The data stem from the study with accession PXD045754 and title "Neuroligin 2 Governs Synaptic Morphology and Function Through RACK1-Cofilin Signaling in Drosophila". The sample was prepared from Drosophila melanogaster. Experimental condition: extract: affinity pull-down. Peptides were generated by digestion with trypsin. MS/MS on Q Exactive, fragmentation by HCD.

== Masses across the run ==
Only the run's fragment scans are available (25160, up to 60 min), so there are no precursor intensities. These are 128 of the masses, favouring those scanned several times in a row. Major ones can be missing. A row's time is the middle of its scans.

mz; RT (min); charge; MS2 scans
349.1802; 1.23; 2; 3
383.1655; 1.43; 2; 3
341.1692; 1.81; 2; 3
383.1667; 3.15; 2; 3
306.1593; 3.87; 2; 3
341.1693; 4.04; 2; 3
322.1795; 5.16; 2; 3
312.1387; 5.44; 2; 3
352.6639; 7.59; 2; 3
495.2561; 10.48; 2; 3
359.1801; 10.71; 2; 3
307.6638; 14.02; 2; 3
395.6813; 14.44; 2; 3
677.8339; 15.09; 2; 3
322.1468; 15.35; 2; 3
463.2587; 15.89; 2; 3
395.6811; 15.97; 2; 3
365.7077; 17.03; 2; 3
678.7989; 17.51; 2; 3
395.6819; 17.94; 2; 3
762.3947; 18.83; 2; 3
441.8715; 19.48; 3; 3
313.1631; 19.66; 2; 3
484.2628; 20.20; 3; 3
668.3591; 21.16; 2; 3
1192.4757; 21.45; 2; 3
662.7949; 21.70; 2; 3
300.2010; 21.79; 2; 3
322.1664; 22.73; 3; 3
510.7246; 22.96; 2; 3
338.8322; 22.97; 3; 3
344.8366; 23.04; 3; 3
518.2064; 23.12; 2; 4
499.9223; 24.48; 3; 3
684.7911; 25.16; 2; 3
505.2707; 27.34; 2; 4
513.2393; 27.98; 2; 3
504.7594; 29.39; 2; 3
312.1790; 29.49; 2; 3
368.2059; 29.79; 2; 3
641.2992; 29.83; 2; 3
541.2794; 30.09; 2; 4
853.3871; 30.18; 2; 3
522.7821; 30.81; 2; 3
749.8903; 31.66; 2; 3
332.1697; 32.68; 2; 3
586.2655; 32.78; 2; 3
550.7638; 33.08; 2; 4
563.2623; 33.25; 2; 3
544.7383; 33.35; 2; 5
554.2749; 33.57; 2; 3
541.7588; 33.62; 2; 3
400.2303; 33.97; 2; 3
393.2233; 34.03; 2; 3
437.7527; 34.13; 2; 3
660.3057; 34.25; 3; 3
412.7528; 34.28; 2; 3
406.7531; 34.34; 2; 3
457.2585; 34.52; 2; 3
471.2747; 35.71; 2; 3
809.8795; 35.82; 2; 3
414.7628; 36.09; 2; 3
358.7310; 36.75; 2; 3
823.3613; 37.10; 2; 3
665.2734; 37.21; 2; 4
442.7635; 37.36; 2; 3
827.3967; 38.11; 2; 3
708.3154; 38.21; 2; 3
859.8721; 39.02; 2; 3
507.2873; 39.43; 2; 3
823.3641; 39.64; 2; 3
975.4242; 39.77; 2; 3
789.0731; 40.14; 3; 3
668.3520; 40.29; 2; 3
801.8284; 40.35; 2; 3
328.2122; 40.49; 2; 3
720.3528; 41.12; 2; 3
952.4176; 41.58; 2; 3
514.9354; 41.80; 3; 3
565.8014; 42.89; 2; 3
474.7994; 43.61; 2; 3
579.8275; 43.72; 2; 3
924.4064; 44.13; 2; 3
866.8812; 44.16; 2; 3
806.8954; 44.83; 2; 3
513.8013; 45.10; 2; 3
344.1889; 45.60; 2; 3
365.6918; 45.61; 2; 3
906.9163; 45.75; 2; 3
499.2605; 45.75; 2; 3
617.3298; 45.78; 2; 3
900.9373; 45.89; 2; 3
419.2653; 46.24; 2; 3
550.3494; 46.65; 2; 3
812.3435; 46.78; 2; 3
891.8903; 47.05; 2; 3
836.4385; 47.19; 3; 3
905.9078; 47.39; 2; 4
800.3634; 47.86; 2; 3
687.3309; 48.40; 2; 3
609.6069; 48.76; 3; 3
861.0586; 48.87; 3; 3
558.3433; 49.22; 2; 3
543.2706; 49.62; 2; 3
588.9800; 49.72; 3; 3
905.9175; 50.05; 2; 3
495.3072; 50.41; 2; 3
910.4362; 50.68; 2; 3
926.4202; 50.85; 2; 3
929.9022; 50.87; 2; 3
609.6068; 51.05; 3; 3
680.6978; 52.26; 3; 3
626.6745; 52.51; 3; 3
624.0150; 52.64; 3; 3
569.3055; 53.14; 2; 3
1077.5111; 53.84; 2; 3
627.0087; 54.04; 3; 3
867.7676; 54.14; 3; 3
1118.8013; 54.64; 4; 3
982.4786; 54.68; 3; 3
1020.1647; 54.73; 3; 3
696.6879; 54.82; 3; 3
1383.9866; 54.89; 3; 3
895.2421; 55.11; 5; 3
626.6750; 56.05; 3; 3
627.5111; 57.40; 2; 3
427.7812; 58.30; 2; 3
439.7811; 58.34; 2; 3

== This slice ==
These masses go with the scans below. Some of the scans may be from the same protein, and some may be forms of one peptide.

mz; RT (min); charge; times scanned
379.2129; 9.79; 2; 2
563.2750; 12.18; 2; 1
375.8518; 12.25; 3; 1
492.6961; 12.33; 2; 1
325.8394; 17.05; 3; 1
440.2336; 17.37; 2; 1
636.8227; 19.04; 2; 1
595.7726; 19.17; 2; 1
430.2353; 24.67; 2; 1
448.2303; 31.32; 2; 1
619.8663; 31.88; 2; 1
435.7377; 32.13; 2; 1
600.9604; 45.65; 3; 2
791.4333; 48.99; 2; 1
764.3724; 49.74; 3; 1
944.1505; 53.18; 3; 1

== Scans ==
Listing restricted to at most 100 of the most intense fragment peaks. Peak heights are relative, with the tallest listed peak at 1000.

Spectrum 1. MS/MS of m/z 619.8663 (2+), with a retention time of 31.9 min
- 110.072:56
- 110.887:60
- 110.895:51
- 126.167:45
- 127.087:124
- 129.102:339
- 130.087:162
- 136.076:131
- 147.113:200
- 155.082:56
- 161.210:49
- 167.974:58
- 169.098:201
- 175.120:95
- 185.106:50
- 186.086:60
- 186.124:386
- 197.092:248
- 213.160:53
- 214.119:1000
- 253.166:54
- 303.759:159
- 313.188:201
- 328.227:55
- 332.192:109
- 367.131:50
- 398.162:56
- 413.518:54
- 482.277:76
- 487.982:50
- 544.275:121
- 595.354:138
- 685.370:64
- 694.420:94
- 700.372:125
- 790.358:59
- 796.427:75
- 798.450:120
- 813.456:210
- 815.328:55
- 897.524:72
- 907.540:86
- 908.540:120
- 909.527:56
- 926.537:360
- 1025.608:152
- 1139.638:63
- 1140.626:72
Peptide: VNVLIRPDGQK
Estimated confidence: almost certain, 99%
From: IP17216p (RpL23a, A1A6X4)
Fragment annotation: y1 +K at 147.113, y3 +GQ at 332.192, y5 +PD at 544.275, y6 +R at 700.372, y7 +I at 813.456, y8 +L at 926.537, y9 +V at 1025.608, y10 +N at 1139.638, b2 +VN at 214.119, b3 +V at 313.188, b8 at 907.540, y1-H2O at 129.102, y1-NH3 at 130.087, y7-NH3 at 796.427, y8-H2O at 908.540, y8-NH3 at 909.527, b2-NH3 at 197.092, a2 at 186.124, int GQ at 186.086, int VL at 213.160

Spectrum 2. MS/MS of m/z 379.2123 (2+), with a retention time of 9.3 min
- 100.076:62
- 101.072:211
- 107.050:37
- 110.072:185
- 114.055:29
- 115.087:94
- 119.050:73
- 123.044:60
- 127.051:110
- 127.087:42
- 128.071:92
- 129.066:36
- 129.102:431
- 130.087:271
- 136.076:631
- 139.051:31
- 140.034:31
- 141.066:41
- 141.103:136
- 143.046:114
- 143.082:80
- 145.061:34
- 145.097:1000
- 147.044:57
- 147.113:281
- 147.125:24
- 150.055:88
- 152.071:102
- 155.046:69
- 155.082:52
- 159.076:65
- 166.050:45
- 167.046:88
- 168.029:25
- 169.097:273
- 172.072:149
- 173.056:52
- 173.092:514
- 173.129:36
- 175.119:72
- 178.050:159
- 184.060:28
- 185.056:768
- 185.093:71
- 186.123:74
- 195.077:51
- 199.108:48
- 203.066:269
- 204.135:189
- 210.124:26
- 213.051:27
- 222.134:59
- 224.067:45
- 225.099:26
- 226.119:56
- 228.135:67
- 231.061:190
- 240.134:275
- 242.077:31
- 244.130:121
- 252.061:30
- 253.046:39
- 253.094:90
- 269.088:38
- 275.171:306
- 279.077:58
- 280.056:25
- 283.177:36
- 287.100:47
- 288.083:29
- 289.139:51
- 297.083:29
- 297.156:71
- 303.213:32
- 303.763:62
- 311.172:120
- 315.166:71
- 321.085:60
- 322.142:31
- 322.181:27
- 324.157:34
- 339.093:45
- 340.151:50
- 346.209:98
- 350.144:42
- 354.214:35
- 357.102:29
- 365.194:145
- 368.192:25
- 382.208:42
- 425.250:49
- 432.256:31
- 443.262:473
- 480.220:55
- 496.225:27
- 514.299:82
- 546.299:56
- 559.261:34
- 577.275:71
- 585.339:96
Peptide: TAAAPAAGK
Estimated confidence: almost certain, 99%
From: IP17216p (RpL23a, A1A6X4)
Fragment annotation: y1 +K at 147.113, y2 +G at 204.135, y3 +A at 275.171, y4 +A at 346.209, y5 +P at 443.262, y5^2 at 222.134, y6 +A at 514.299, y7 +A at 585.339, b2 +TA at 173.092, b3 +A at 244.130, b4 +A at 315.166, y1-H2O at 129.102, y1-NH3 at 130.087, y2-H2O at 186.123, b2-H2O at 155.082, b3-H2O at 226.119, b4-H2O at 297.156, a2 at 145.097, int AAP at 240.134, int AAAP at 311.172

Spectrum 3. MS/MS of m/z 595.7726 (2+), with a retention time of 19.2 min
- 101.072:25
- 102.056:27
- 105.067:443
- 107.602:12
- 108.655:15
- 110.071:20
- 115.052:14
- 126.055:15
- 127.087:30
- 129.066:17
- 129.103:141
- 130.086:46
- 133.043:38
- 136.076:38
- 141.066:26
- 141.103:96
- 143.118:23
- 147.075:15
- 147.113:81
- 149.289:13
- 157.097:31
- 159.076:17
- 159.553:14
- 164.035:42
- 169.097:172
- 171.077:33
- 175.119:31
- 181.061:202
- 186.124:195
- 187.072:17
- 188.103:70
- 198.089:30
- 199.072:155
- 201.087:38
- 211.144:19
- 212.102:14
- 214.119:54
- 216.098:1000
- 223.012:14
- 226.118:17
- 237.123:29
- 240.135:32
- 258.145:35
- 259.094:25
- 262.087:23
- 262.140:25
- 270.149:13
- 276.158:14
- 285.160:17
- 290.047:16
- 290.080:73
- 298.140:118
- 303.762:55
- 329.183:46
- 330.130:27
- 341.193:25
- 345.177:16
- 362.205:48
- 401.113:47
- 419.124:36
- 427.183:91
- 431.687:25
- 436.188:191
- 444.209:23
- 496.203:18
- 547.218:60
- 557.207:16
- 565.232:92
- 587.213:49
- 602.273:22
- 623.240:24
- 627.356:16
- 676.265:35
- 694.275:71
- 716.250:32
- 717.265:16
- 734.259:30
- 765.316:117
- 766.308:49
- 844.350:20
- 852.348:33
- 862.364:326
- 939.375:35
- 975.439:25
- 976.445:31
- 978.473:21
Peptide: SQLPAEEC(+57.02)EK
Estimated confidence: almost certain, 99%
From: Heat shock 70 kDa protein cognate 5 (Hsc70-5, P29845)
Fragment annotation: y1 +K at 147.113, y2 +E at 276.158, y3 +C(+57.02) at 436.188, y4 +E at 565.232, y5 +E at 694.275, y6 +A at 765.316, y7 +P at 862.364, y7^2 at 431.687, y8 +L at 975.439, b2 +SQ at 216.098, b3 +L at 329.183, y1-H2O at 129.103, y1-NH3 at 130.086, y2-H2O at 258.145, y4-H2O at 547.218, y5-H2O at 676.265, y7-H2O at 844.350, b2-H2O at 198.089, b2-NH3 at 199.072, a2 at 188.103, int PA-CO at 141.103, int PA at 169.097, int AE at 201.087, int LP at 211.144, int EE at 259.094, int EC(+57.02)-CO at 262.087, int EC(+57.02) at 290.080, int PAE at 298.140, int AEE at 330.130, int EEC(+57.02)-H2O at 401.113, int EEC(+57.02) at 419.124, int PAEE at 427.183, int PAEEC(+57.02) at 587.213, imm. Q at 101.072, imm. E at 102.056, imm. C(cam) at 133.043

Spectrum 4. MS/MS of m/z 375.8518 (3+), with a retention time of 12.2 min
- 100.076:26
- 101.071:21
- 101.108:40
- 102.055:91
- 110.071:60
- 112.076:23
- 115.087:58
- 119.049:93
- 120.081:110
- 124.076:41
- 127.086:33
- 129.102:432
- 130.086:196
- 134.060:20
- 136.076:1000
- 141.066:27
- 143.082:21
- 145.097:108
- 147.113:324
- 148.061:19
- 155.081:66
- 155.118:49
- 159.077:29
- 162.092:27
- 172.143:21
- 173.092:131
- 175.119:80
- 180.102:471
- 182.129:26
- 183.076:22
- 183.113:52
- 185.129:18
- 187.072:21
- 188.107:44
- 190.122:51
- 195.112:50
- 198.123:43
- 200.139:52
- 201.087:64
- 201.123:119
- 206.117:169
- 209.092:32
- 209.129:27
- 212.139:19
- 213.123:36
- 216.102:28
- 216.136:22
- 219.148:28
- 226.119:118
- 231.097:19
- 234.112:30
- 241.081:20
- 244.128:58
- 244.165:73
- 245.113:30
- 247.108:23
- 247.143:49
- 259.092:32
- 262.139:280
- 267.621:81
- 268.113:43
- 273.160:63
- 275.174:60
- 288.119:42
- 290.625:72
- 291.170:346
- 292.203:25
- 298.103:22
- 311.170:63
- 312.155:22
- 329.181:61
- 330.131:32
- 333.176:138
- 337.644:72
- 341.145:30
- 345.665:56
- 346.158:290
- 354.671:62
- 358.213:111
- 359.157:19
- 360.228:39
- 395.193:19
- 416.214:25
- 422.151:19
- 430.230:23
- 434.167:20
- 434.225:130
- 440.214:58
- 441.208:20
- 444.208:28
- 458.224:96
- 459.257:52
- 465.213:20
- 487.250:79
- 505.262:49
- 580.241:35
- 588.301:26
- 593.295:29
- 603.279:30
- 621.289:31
Peptide: KAEEYATADK
Estimated confidence: almost certain, 99%
From: Heat shock 70 kDa protein cognate 5 (Hsc70-5, P29845)
Fragment annotation: y1 +K at 147.113, y2 +D at 262.139, y3 +A at 333.176, y4 +T at 434.225, y5 +A at 505.262, b2 +KA at 200.139, b3 +E at 329.181, b4 +E at 458.224, b5 +Y at 621.289, y1-H2O at 129.102, y1-NH3 at 130.086, y2-H2O at 244.128, y2-NH3 at 245.113, y4-H2O at 416.214, y5-H2O at 487.250, b2-H2O at 182.129, b2-NH3 at 183.113, b3-H2O at 311.170, b3-NH3 at 312.155, b4-H2O at 440.214, b5-H2O at 603.279, a1 at 101.108, a2 at 172.143, a4 at 430.230, a5 at 593.295, int TAD at 288.119, int AEE at 330.131, int ATAD at 359.157, imm. E at 102.055, imm. Y at 136.076

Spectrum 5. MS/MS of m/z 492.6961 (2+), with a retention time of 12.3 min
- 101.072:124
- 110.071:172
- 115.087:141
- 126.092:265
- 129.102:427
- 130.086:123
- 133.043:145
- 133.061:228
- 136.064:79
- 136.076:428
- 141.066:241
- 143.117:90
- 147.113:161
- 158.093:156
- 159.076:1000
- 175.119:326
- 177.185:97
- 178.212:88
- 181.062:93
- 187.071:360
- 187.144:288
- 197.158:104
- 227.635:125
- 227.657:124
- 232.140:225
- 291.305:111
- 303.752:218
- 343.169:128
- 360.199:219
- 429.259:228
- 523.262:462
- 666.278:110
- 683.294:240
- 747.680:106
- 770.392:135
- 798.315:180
Peptide: DADC(+57.02)YQGR
Estimated confidence: almost certain, 99%
From: Nidogen (Ndg, A1Z877)
Fragment annotation: y1 +R at 175.119, y2 +G at 232.140, y3 +Q at 360.199, y4 +Y at 523.262, y5 +C(+57.02) at 683.294, y6 +D at 798.315, b2 +DA at 187.071, y1-NH3 at 158.093, y3-NH3 at 343.169, a2 at 159.076, imm. Q at 101.072, imm. C(cam) at 133.043, imm. Y at 136.076

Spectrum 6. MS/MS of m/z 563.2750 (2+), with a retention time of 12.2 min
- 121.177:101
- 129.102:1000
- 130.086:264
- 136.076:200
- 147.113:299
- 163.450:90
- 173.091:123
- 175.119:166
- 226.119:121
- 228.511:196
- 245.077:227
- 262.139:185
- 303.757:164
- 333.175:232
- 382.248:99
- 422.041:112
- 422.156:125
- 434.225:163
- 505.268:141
The same neutral mass as scan 4, at another charge and at about the same time. Shared peaks include scan 4's y1, y2, y3, y4 and y5.
Peptide: KAEEYATADK
Estimated confidence: almost certain, 99%
From: Heat shock 70 kDa protein cognate 5 (Hsc70-5, P29845)
Fragment annotation: y1 +K at 147.113, y2 +D at 262.139, y3 +A at 333.175, y4 +T at 434.225, y5 +A at 505.268, y1-H2O at 129.102, y1-NH3 at 130.086, int EEY at 422.156, imm. Y at 136.076

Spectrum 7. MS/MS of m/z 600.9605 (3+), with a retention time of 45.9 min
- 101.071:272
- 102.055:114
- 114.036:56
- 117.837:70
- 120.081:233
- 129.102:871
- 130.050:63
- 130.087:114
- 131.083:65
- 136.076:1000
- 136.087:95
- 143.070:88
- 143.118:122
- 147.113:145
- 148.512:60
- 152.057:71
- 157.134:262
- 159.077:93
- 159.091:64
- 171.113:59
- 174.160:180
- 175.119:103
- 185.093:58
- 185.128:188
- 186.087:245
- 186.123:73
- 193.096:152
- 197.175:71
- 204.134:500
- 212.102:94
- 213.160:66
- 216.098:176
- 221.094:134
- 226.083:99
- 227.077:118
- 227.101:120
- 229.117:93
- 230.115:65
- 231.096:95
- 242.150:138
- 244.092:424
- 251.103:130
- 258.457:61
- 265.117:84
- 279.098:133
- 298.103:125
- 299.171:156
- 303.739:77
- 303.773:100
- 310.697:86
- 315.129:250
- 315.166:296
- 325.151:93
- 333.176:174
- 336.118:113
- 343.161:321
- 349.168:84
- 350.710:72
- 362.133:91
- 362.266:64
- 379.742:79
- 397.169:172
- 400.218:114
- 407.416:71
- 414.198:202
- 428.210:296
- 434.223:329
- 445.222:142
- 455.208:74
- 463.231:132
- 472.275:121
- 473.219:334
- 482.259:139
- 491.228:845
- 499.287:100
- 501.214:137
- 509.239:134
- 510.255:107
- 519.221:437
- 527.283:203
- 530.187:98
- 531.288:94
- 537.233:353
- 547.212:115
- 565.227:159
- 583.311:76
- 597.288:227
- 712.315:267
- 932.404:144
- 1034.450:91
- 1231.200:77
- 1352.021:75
Peptide: IANEVLQTGYDYTEGK
Estimated confidence: almost certain, 99%
From: ATP synthase subunit gamma, mitochondrial (ATPsyngamma, O01666)
Fragment annotation: y1 +K at 147.113, y2 +G at 204.134, y3 +E at 333.176, y4 +T at 434.223, y5 +Y at 597.288, y6 +D at 712.315, y8 +GY at 932.404, b2 +IA at 185.128, b3 +N at 299.171, b4 +E at 428.210, b5 +V at 527.283, y1-H2O at 129.102, y1-NH3 at 130.087, y2-H2O at 186.123, y3-H2O at 315.166, b5-NH3 at 510.255, a2 at 157.134, a4 at 400.218, a5 at 499.287, int ANE at 315.129, int NEV-H2O at 325.151, int GYD at 336.118, int NEV at 343.161, int ANEV at 414.198, imm. Q at 101.071, imm. E at 102.055, imm. Y at 136.076

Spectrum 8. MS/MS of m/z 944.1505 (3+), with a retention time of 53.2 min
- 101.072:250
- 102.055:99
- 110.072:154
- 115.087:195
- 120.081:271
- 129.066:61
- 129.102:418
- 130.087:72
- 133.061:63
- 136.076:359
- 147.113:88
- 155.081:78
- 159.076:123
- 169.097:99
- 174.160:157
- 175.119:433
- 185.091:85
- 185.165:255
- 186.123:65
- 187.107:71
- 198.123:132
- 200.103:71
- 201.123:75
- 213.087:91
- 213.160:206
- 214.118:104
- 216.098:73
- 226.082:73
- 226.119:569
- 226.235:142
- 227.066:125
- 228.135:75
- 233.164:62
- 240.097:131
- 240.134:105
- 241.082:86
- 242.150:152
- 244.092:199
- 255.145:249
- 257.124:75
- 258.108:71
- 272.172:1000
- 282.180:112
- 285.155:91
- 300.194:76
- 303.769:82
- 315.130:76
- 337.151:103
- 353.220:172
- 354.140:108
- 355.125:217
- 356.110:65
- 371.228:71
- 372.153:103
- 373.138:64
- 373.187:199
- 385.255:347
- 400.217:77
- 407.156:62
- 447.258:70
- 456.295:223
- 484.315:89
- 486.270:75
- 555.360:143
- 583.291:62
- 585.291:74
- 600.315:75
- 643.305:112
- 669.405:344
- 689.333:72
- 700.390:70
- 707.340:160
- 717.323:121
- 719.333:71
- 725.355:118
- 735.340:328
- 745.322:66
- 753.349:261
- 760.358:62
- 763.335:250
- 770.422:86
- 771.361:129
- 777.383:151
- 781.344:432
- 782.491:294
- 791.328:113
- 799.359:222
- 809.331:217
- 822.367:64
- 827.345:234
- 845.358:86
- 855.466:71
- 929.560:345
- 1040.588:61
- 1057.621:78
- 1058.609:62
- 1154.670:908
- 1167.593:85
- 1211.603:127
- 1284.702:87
Peptide: LVSALQQDYSAQDQEPQFLNVAIPR
Estimated confidence: almost certain, 99%
From: Inactive selenide, water dikinase-like protein (Sps1, O18373)
Fragment annotation: y1 +R at 175.119, y2 +P at 272.172, y3 +I at 385.255, y4 +A at 456.295, y5 +V at 555.360, y6 +N at 669.405, y7 +L at 782.491, y8 +F at 929.560, y9 +Q at 1057.621, y10 +P at 1154.670, b2 +LV at 213.160, b3 +S at 300.194, b4 +A at 371.228, b5 +L at 484.315, b8 +QQD at 855.466, y2-NH3 at 255.145, y9-NH3 at 1040.588, b3-H2O at 282.180, b4-H2O at 353.220, a2 at 185.165, int NVA at 285.155, int AQD at 315.130, int DQE-H2O at 355.125, int QQD at 372.153, int DQE at 373.138, int PQF at 373.187, int SALQ at 400.217, int QDY at 407.156, int PQFL at 486.270, int PQFLN at 600.315, imm. Q at 101.072, imm. E at 102.055, imm. F at 120.081, imm. Y at 136.076

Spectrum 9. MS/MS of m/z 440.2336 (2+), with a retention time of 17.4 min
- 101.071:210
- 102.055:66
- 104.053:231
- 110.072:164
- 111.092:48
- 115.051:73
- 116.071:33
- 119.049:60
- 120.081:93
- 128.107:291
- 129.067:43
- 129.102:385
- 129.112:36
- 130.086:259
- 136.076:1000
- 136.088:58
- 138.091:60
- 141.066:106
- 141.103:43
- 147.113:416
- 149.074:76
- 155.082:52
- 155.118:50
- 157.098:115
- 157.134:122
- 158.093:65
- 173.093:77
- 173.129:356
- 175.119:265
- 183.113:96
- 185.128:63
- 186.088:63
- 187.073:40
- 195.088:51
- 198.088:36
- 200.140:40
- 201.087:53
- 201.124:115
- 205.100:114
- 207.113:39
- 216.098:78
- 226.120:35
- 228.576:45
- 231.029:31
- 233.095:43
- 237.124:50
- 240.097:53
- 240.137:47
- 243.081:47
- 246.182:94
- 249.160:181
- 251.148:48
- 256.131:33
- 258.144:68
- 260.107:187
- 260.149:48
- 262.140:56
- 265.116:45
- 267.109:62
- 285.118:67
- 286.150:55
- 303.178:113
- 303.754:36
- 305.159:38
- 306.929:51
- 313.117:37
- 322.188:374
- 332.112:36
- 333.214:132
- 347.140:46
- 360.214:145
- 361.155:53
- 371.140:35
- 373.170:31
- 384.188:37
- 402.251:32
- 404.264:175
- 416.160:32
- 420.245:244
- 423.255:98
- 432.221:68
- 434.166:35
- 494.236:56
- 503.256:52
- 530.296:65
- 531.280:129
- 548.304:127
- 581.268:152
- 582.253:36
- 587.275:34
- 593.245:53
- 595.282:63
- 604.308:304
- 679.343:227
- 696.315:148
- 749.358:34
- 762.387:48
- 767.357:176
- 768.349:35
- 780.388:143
Peptide: VTMQSSVK
Estimated confidence: almost certain, 99%
From: Dihydropyrimidine dehydrogenase [NADP(+)] (su(r), Q4TWT4)
Fragment annotation: y1 +K at 147.113, y2 +V at 246.182, y3 +S at 333.214, y4 +S at 420.245, y5 +Q at 548.304, y6 +M at 679.343, y7 +T at 780.388, b2 +VT at 201.124, y1-H2O at 129.102, y1-NH3 at 130.086, y5-H2O at 530.296, y5-NH3 at 531.280, y7-H2O at 762.387, b2-H2O at 183.113, a2 at 173.129, int MQS at 347.140, int TMQ at 361.155, imm. Q at 101.071, imm. M at 104.053

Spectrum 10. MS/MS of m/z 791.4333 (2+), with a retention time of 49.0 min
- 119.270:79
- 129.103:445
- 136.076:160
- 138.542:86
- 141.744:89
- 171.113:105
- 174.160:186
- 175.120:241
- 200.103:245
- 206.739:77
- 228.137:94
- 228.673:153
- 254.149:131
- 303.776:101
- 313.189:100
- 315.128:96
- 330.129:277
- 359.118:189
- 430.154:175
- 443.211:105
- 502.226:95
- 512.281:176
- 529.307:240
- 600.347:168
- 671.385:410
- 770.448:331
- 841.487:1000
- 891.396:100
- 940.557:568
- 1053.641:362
Peptide: AQDDVLVAVAAPGVTR
Estimated confidence: almost certain, 99%
From: LP08340p (A9UNH0)
Fragment annotation: y1 +R at 175.120, y5 at 529.307, y6 +A at 600.347, y7 +A at 671.385, y8 +V at 770.448, y9 +A at 841.487, y10 +V at 940.557, y11 +L at 1053.641, b2 +AQ at 200.103, b3 +D at 315.128, b4 +D at 430.154, y5-NH3 at 512.281, int VA at 171.113, int PGV at 254.149, int AVAA at 313.189, int DDV at 330.129, int QDD at 359.118, int DDVL at 443.211

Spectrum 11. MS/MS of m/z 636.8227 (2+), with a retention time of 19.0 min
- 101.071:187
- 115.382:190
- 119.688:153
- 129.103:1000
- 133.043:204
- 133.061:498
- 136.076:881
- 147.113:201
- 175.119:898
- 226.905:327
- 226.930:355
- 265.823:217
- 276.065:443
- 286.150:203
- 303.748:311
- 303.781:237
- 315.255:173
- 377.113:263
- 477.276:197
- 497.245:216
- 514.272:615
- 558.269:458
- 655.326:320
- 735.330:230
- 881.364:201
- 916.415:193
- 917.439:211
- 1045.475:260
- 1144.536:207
Peptide: KVEC(+57.02)IEPQNR
Estimated confidence: almost certain, 99%
From: Nidogen (Ndg, A1Z877)
Fragment annotation: y1 +R at 175.119, y4 +PQN at 514.272, y7 +C(+57.02)IE at 916.415, y8 +E at 1045.475, y9 +V at 1144.536, y4-NH3 at 497.245, imm. Q at 101.071, imm. C(cam) at 133.043

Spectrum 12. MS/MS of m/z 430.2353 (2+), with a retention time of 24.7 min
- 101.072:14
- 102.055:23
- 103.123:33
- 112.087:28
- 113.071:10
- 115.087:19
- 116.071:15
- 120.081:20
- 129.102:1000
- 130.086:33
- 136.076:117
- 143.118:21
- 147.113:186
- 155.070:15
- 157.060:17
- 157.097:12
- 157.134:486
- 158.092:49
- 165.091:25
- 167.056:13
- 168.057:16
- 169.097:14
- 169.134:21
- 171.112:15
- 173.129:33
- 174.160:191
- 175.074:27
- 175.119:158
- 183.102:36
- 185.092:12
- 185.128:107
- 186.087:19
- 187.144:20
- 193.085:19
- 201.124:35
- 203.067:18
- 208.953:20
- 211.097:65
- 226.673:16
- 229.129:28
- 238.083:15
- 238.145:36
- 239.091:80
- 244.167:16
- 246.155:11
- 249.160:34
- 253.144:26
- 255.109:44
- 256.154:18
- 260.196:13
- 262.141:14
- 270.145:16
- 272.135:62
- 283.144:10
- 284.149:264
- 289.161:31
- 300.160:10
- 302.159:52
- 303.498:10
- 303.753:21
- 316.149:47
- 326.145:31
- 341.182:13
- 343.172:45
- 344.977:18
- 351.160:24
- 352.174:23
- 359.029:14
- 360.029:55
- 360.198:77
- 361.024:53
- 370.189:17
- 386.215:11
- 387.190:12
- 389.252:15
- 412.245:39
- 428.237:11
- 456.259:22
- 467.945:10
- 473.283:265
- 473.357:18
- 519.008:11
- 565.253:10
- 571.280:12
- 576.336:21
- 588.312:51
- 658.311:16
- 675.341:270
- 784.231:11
Peptide: AISDIANR
Estimated confidence: almost certain, 99%
From: Dihydropyrimidine dehydrogenase [NADP(+)] (su(r), Q4TWT4)
Fragment annotation: y1 +R at 175.119, y2 +N at 289.161, y3 +A at 360.198, y4 +I at 473.283, y5 +D at 588.312, y6 +S at 675.341, b2 +AI at 185.128, b4 +SD at 387.190, y1-NH3 at 158.092, y2-NH3 at 272.135, y3-NH3 at 343.172, y4-NH3 at 456.259, y5-NH3 at 571.280, y6-NH3 at 658.311, a2 at 157.134, a3 at 244.167, int ISD at 316.149, imm. R-NH3 at 112.087

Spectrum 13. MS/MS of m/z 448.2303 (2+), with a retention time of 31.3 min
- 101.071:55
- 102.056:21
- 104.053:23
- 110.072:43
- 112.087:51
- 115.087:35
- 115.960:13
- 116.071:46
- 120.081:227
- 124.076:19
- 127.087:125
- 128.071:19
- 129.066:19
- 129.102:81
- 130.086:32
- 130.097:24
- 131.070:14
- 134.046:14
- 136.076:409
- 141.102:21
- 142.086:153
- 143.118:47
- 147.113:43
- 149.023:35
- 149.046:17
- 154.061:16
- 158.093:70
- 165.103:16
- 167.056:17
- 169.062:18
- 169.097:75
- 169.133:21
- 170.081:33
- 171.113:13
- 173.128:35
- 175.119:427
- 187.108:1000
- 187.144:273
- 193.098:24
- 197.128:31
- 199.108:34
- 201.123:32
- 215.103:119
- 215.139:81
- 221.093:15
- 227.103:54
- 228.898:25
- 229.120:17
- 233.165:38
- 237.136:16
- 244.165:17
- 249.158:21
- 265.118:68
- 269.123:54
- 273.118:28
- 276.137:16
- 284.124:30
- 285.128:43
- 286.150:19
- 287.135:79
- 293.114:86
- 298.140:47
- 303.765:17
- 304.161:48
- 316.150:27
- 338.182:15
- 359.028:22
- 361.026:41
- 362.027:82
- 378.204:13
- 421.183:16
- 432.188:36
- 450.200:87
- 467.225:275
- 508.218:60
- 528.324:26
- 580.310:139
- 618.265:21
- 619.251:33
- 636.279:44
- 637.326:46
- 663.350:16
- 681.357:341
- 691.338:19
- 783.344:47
Peptide: DVTIYER
Estimated confidence: almost certain, 99%
From: Dihydropyrimidine dehydrogenase [NADP(+)] (su(r), Q4TWT4)
Fragment annotation: y1 +R at 175.119, y2 +E at 304.161, y3 +Y at 467.225, y4 +I at 580.310, y5 +T at 681.357, b2 +DV at 215.103, b3 +T at 316.150, y1-NH3 at 158.093, y2-H2O at 286.150, y2-NH3 at 287.135, y3-NH3 at 450.200, y5-H2O at 663.350, b3-H2O at 298.140, a2 at 187.108, int VT-CO at 173.128, int TI-CO at 187.144, int TI-H2O at 197.128, int VT at 201.123, int TI at 215.139, int YE-CO at 265.118, int YE at 293.114, int TIY at 378.204, imm. E at 102.056, imm. R-NH3 at 112.087, imm. Y at 136.076

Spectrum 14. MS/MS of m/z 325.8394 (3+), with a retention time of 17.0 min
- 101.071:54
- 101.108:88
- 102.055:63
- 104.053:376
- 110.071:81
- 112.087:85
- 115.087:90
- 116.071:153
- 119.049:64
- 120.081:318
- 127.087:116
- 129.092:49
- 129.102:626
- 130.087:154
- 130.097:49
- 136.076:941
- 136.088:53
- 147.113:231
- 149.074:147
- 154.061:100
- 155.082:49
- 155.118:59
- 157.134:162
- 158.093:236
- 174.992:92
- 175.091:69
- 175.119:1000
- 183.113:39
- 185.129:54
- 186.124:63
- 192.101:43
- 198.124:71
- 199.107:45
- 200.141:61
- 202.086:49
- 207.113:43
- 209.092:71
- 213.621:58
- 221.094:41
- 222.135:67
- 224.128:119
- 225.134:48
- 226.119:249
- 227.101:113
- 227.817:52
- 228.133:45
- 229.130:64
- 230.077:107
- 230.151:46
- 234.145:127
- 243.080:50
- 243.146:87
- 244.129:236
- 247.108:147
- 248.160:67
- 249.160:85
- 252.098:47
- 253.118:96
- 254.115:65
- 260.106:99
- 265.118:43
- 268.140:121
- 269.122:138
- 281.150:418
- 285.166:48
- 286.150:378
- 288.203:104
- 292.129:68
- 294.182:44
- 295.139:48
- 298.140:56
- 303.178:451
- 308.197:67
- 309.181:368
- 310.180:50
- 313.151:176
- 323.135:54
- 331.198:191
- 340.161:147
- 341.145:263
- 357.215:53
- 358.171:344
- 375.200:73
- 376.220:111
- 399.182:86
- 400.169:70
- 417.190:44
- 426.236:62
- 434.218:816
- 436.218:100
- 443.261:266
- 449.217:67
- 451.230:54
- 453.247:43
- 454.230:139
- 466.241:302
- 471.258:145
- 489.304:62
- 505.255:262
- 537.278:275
Peptide: KDNIAMQR
Estimated confidence: almost certain, 99%
From: Heat shock 70 kDa protein cognate 5 (Hsc70-5, P29845)
Fragment annotation: y1 +R at 175.119, y2 +Q at 303.178, y3 +M at 434.218, y4 +A at 505.255, b2 +KD at 244.129, b3 +N at 358.171, b4 +I at 471.258, y1-NH3 at 158.093, y2-H2O at 285.166, y2-NH3 at 286.150, y3-NH3 at 417.190, b2-H2O at 226.119, b2-NH3 at 227.101, b3-H2O at 340.161, b3-NH3 at 341.145, b4-H2O at 453.247, b4-NH3 at 454.230, a1 at 101.108, a4 at 443.261, imm. Q at 101.071, imm. M at 104.053, imm. R-NH3 at 112.087

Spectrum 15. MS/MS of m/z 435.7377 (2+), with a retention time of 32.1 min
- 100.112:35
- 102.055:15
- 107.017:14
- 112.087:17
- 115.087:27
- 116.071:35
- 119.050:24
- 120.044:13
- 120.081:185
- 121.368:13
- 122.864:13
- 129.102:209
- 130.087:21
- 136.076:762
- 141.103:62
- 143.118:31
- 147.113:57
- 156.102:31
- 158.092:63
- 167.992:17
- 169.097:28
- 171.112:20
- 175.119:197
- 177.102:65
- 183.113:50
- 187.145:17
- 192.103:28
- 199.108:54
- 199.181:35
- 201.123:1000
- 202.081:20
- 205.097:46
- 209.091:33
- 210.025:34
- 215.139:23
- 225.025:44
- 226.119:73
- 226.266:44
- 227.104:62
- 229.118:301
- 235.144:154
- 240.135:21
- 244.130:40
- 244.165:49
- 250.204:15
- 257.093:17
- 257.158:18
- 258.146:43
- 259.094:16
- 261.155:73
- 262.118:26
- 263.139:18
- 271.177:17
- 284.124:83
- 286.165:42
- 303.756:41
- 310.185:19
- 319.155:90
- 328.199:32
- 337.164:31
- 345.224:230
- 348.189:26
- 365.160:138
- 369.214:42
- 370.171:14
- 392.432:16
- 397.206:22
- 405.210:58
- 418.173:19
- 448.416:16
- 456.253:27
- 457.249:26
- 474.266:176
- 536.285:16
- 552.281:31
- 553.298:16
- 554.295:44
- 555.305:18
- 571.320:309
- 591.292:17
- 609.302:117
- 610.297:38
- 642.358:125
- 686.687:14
Peptide: DLAPEGIR
Estimated confidence: highly likely, 95%
From: Dehydrogenase/reductase 4 (Dhrs4, Q9VRJ4)
Fragment annotation: y1 +R at 175.119, y3 +GI at 345.224, y4 +E at 474.266, y5 +P at 571.320, y5^2 at 286.165, y6 +A at 642.358, b2 +DL at 229.118, b4 +AP at 397.206, y1-NH3 at 158.092, y2-NH3 at 271.177, y3-NH3 at 328.199, y4-H2O at 456.253, y5-NH3 at 554.295, a2 at 201.123, a4 at 369.214, int AP-CO at 141.103, int GI-CO at 143.118, int AP at 169.097, int GI at 171.112, int PE-CO at 199.108, int PE-H2O at 209.091, int PE at 227.104, int PEG at 284.124, imm. E at 102.055, imm. R-NH3 at 112.087

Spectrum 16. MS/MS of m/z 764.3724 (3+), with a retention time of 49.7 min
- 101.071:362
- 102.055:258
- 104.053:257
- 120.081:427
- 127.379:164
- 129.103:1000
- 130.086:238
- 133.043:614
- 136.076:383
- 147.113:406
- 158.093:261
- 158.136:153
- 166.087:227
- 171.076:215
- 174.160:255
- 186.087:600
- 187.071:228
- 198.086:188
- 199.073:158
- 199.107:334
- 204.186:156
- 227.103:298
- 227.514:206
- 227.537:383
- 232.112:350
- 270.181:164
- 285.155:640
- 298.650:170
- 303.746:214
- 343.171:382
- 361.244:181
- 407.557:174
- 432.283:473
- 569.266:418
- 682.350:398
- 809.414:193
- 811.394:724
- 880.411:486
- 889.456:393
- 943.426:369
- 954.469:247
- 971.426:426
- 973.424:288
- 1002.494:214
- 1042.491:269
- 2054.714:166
Peptide: DARPELEC(+57.02)VQSTDC(+57.02)VVALTK
Estimated confidence: highly likely, 90%
From: LP08340p (A9UNH0)
Fragment annotation: y1 +K at 147.113, y3 +LT at 361.244, y4 +A at 432.283, b2 +DA at 187.071, b3 +R at 343.171, b5 +PE at 569.266, b6 +L at 682.350, b7 +E at 811.394, b8 +C(+57.02) at 971.426, y1-H2O at 129.103, y1-NH3 at 130.086, a8 at 943.426, int VVA at 270.181, imm. Q at 101.071, imm. E at 102.055, imm. C(cam) at 133.043

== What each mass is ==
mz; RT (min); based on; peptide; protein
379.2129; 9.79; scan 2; TAAAPAAGK; RpL23a
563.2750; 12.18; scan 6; KAEEYATADK; Hsc70-5
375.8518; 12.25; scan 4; KAEEYATADK; Hsc70-5
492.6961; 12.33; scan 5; DADC(+57.02)YQGR; Ndg
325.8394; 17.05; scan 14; KDNIAMQR; Hsc70-5
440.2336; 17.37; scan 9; VTMQSSVK; su(r)
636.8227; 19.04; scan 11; KVEC(+57.02)IEPQNR; Ndg
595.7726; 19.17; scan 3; SQLPAEEC(+57.02)EK; Hsc70-5
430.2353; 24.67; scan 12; AISDIANR; su(r)
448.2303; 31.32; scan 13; DVTIYER; su(r)
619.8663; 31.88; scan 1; VNVLIRPDGQK; RpL23a
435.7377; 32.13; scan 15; DLAPEGIR; Dhrs4
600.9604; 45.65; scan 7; IANEVLQTGYDYTEGK; ATPsyngamma
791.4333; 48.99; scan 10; AQDDVLVAVAAPGVTR; LP08340p (A9UNH0)
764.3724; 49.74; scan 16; DARPELEC(+57.02)VQSTDC(+57.02)VVALTK; LP08340p (A9UNH0)
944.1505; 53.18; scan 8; LVSALQQDYSAQDQEPQFLNVAIPR; Sps1

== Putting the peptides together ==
- Scans 1 and 2: 2 peptides of IP17216p (RpL23a, A1A6X4). These scans cover residues 15-23 and 237-247 of its 269 residues.
- Scans 3, 4, 6 and 14: 3 peptides of Heat shock 70 kDa protein cognate 5 (Hsc70-5, P29845). These scans cover residues 300-307, 564-573 and 601-610 of its 686 residues.
- Scans 5 and 11: 2 peptides of Nidogen (Ndg, A1Z877). These scans cover residues 704-711 and 1228-1237 of its 1350 residues.
- Scans 9, 12 and 13: 3 peptides of Dihydropyrimidine dehydrogenase [NADP(+)] (su(r), Q4TWT4). These scans cover residues 210-216, 465-472 and 772-779 of its 1031 residues.
- Scans 10 and 16: 2 peptides of LP08340p (A9UNH0). These scans cover residues 409-428 and 458-473 of its 642 residues.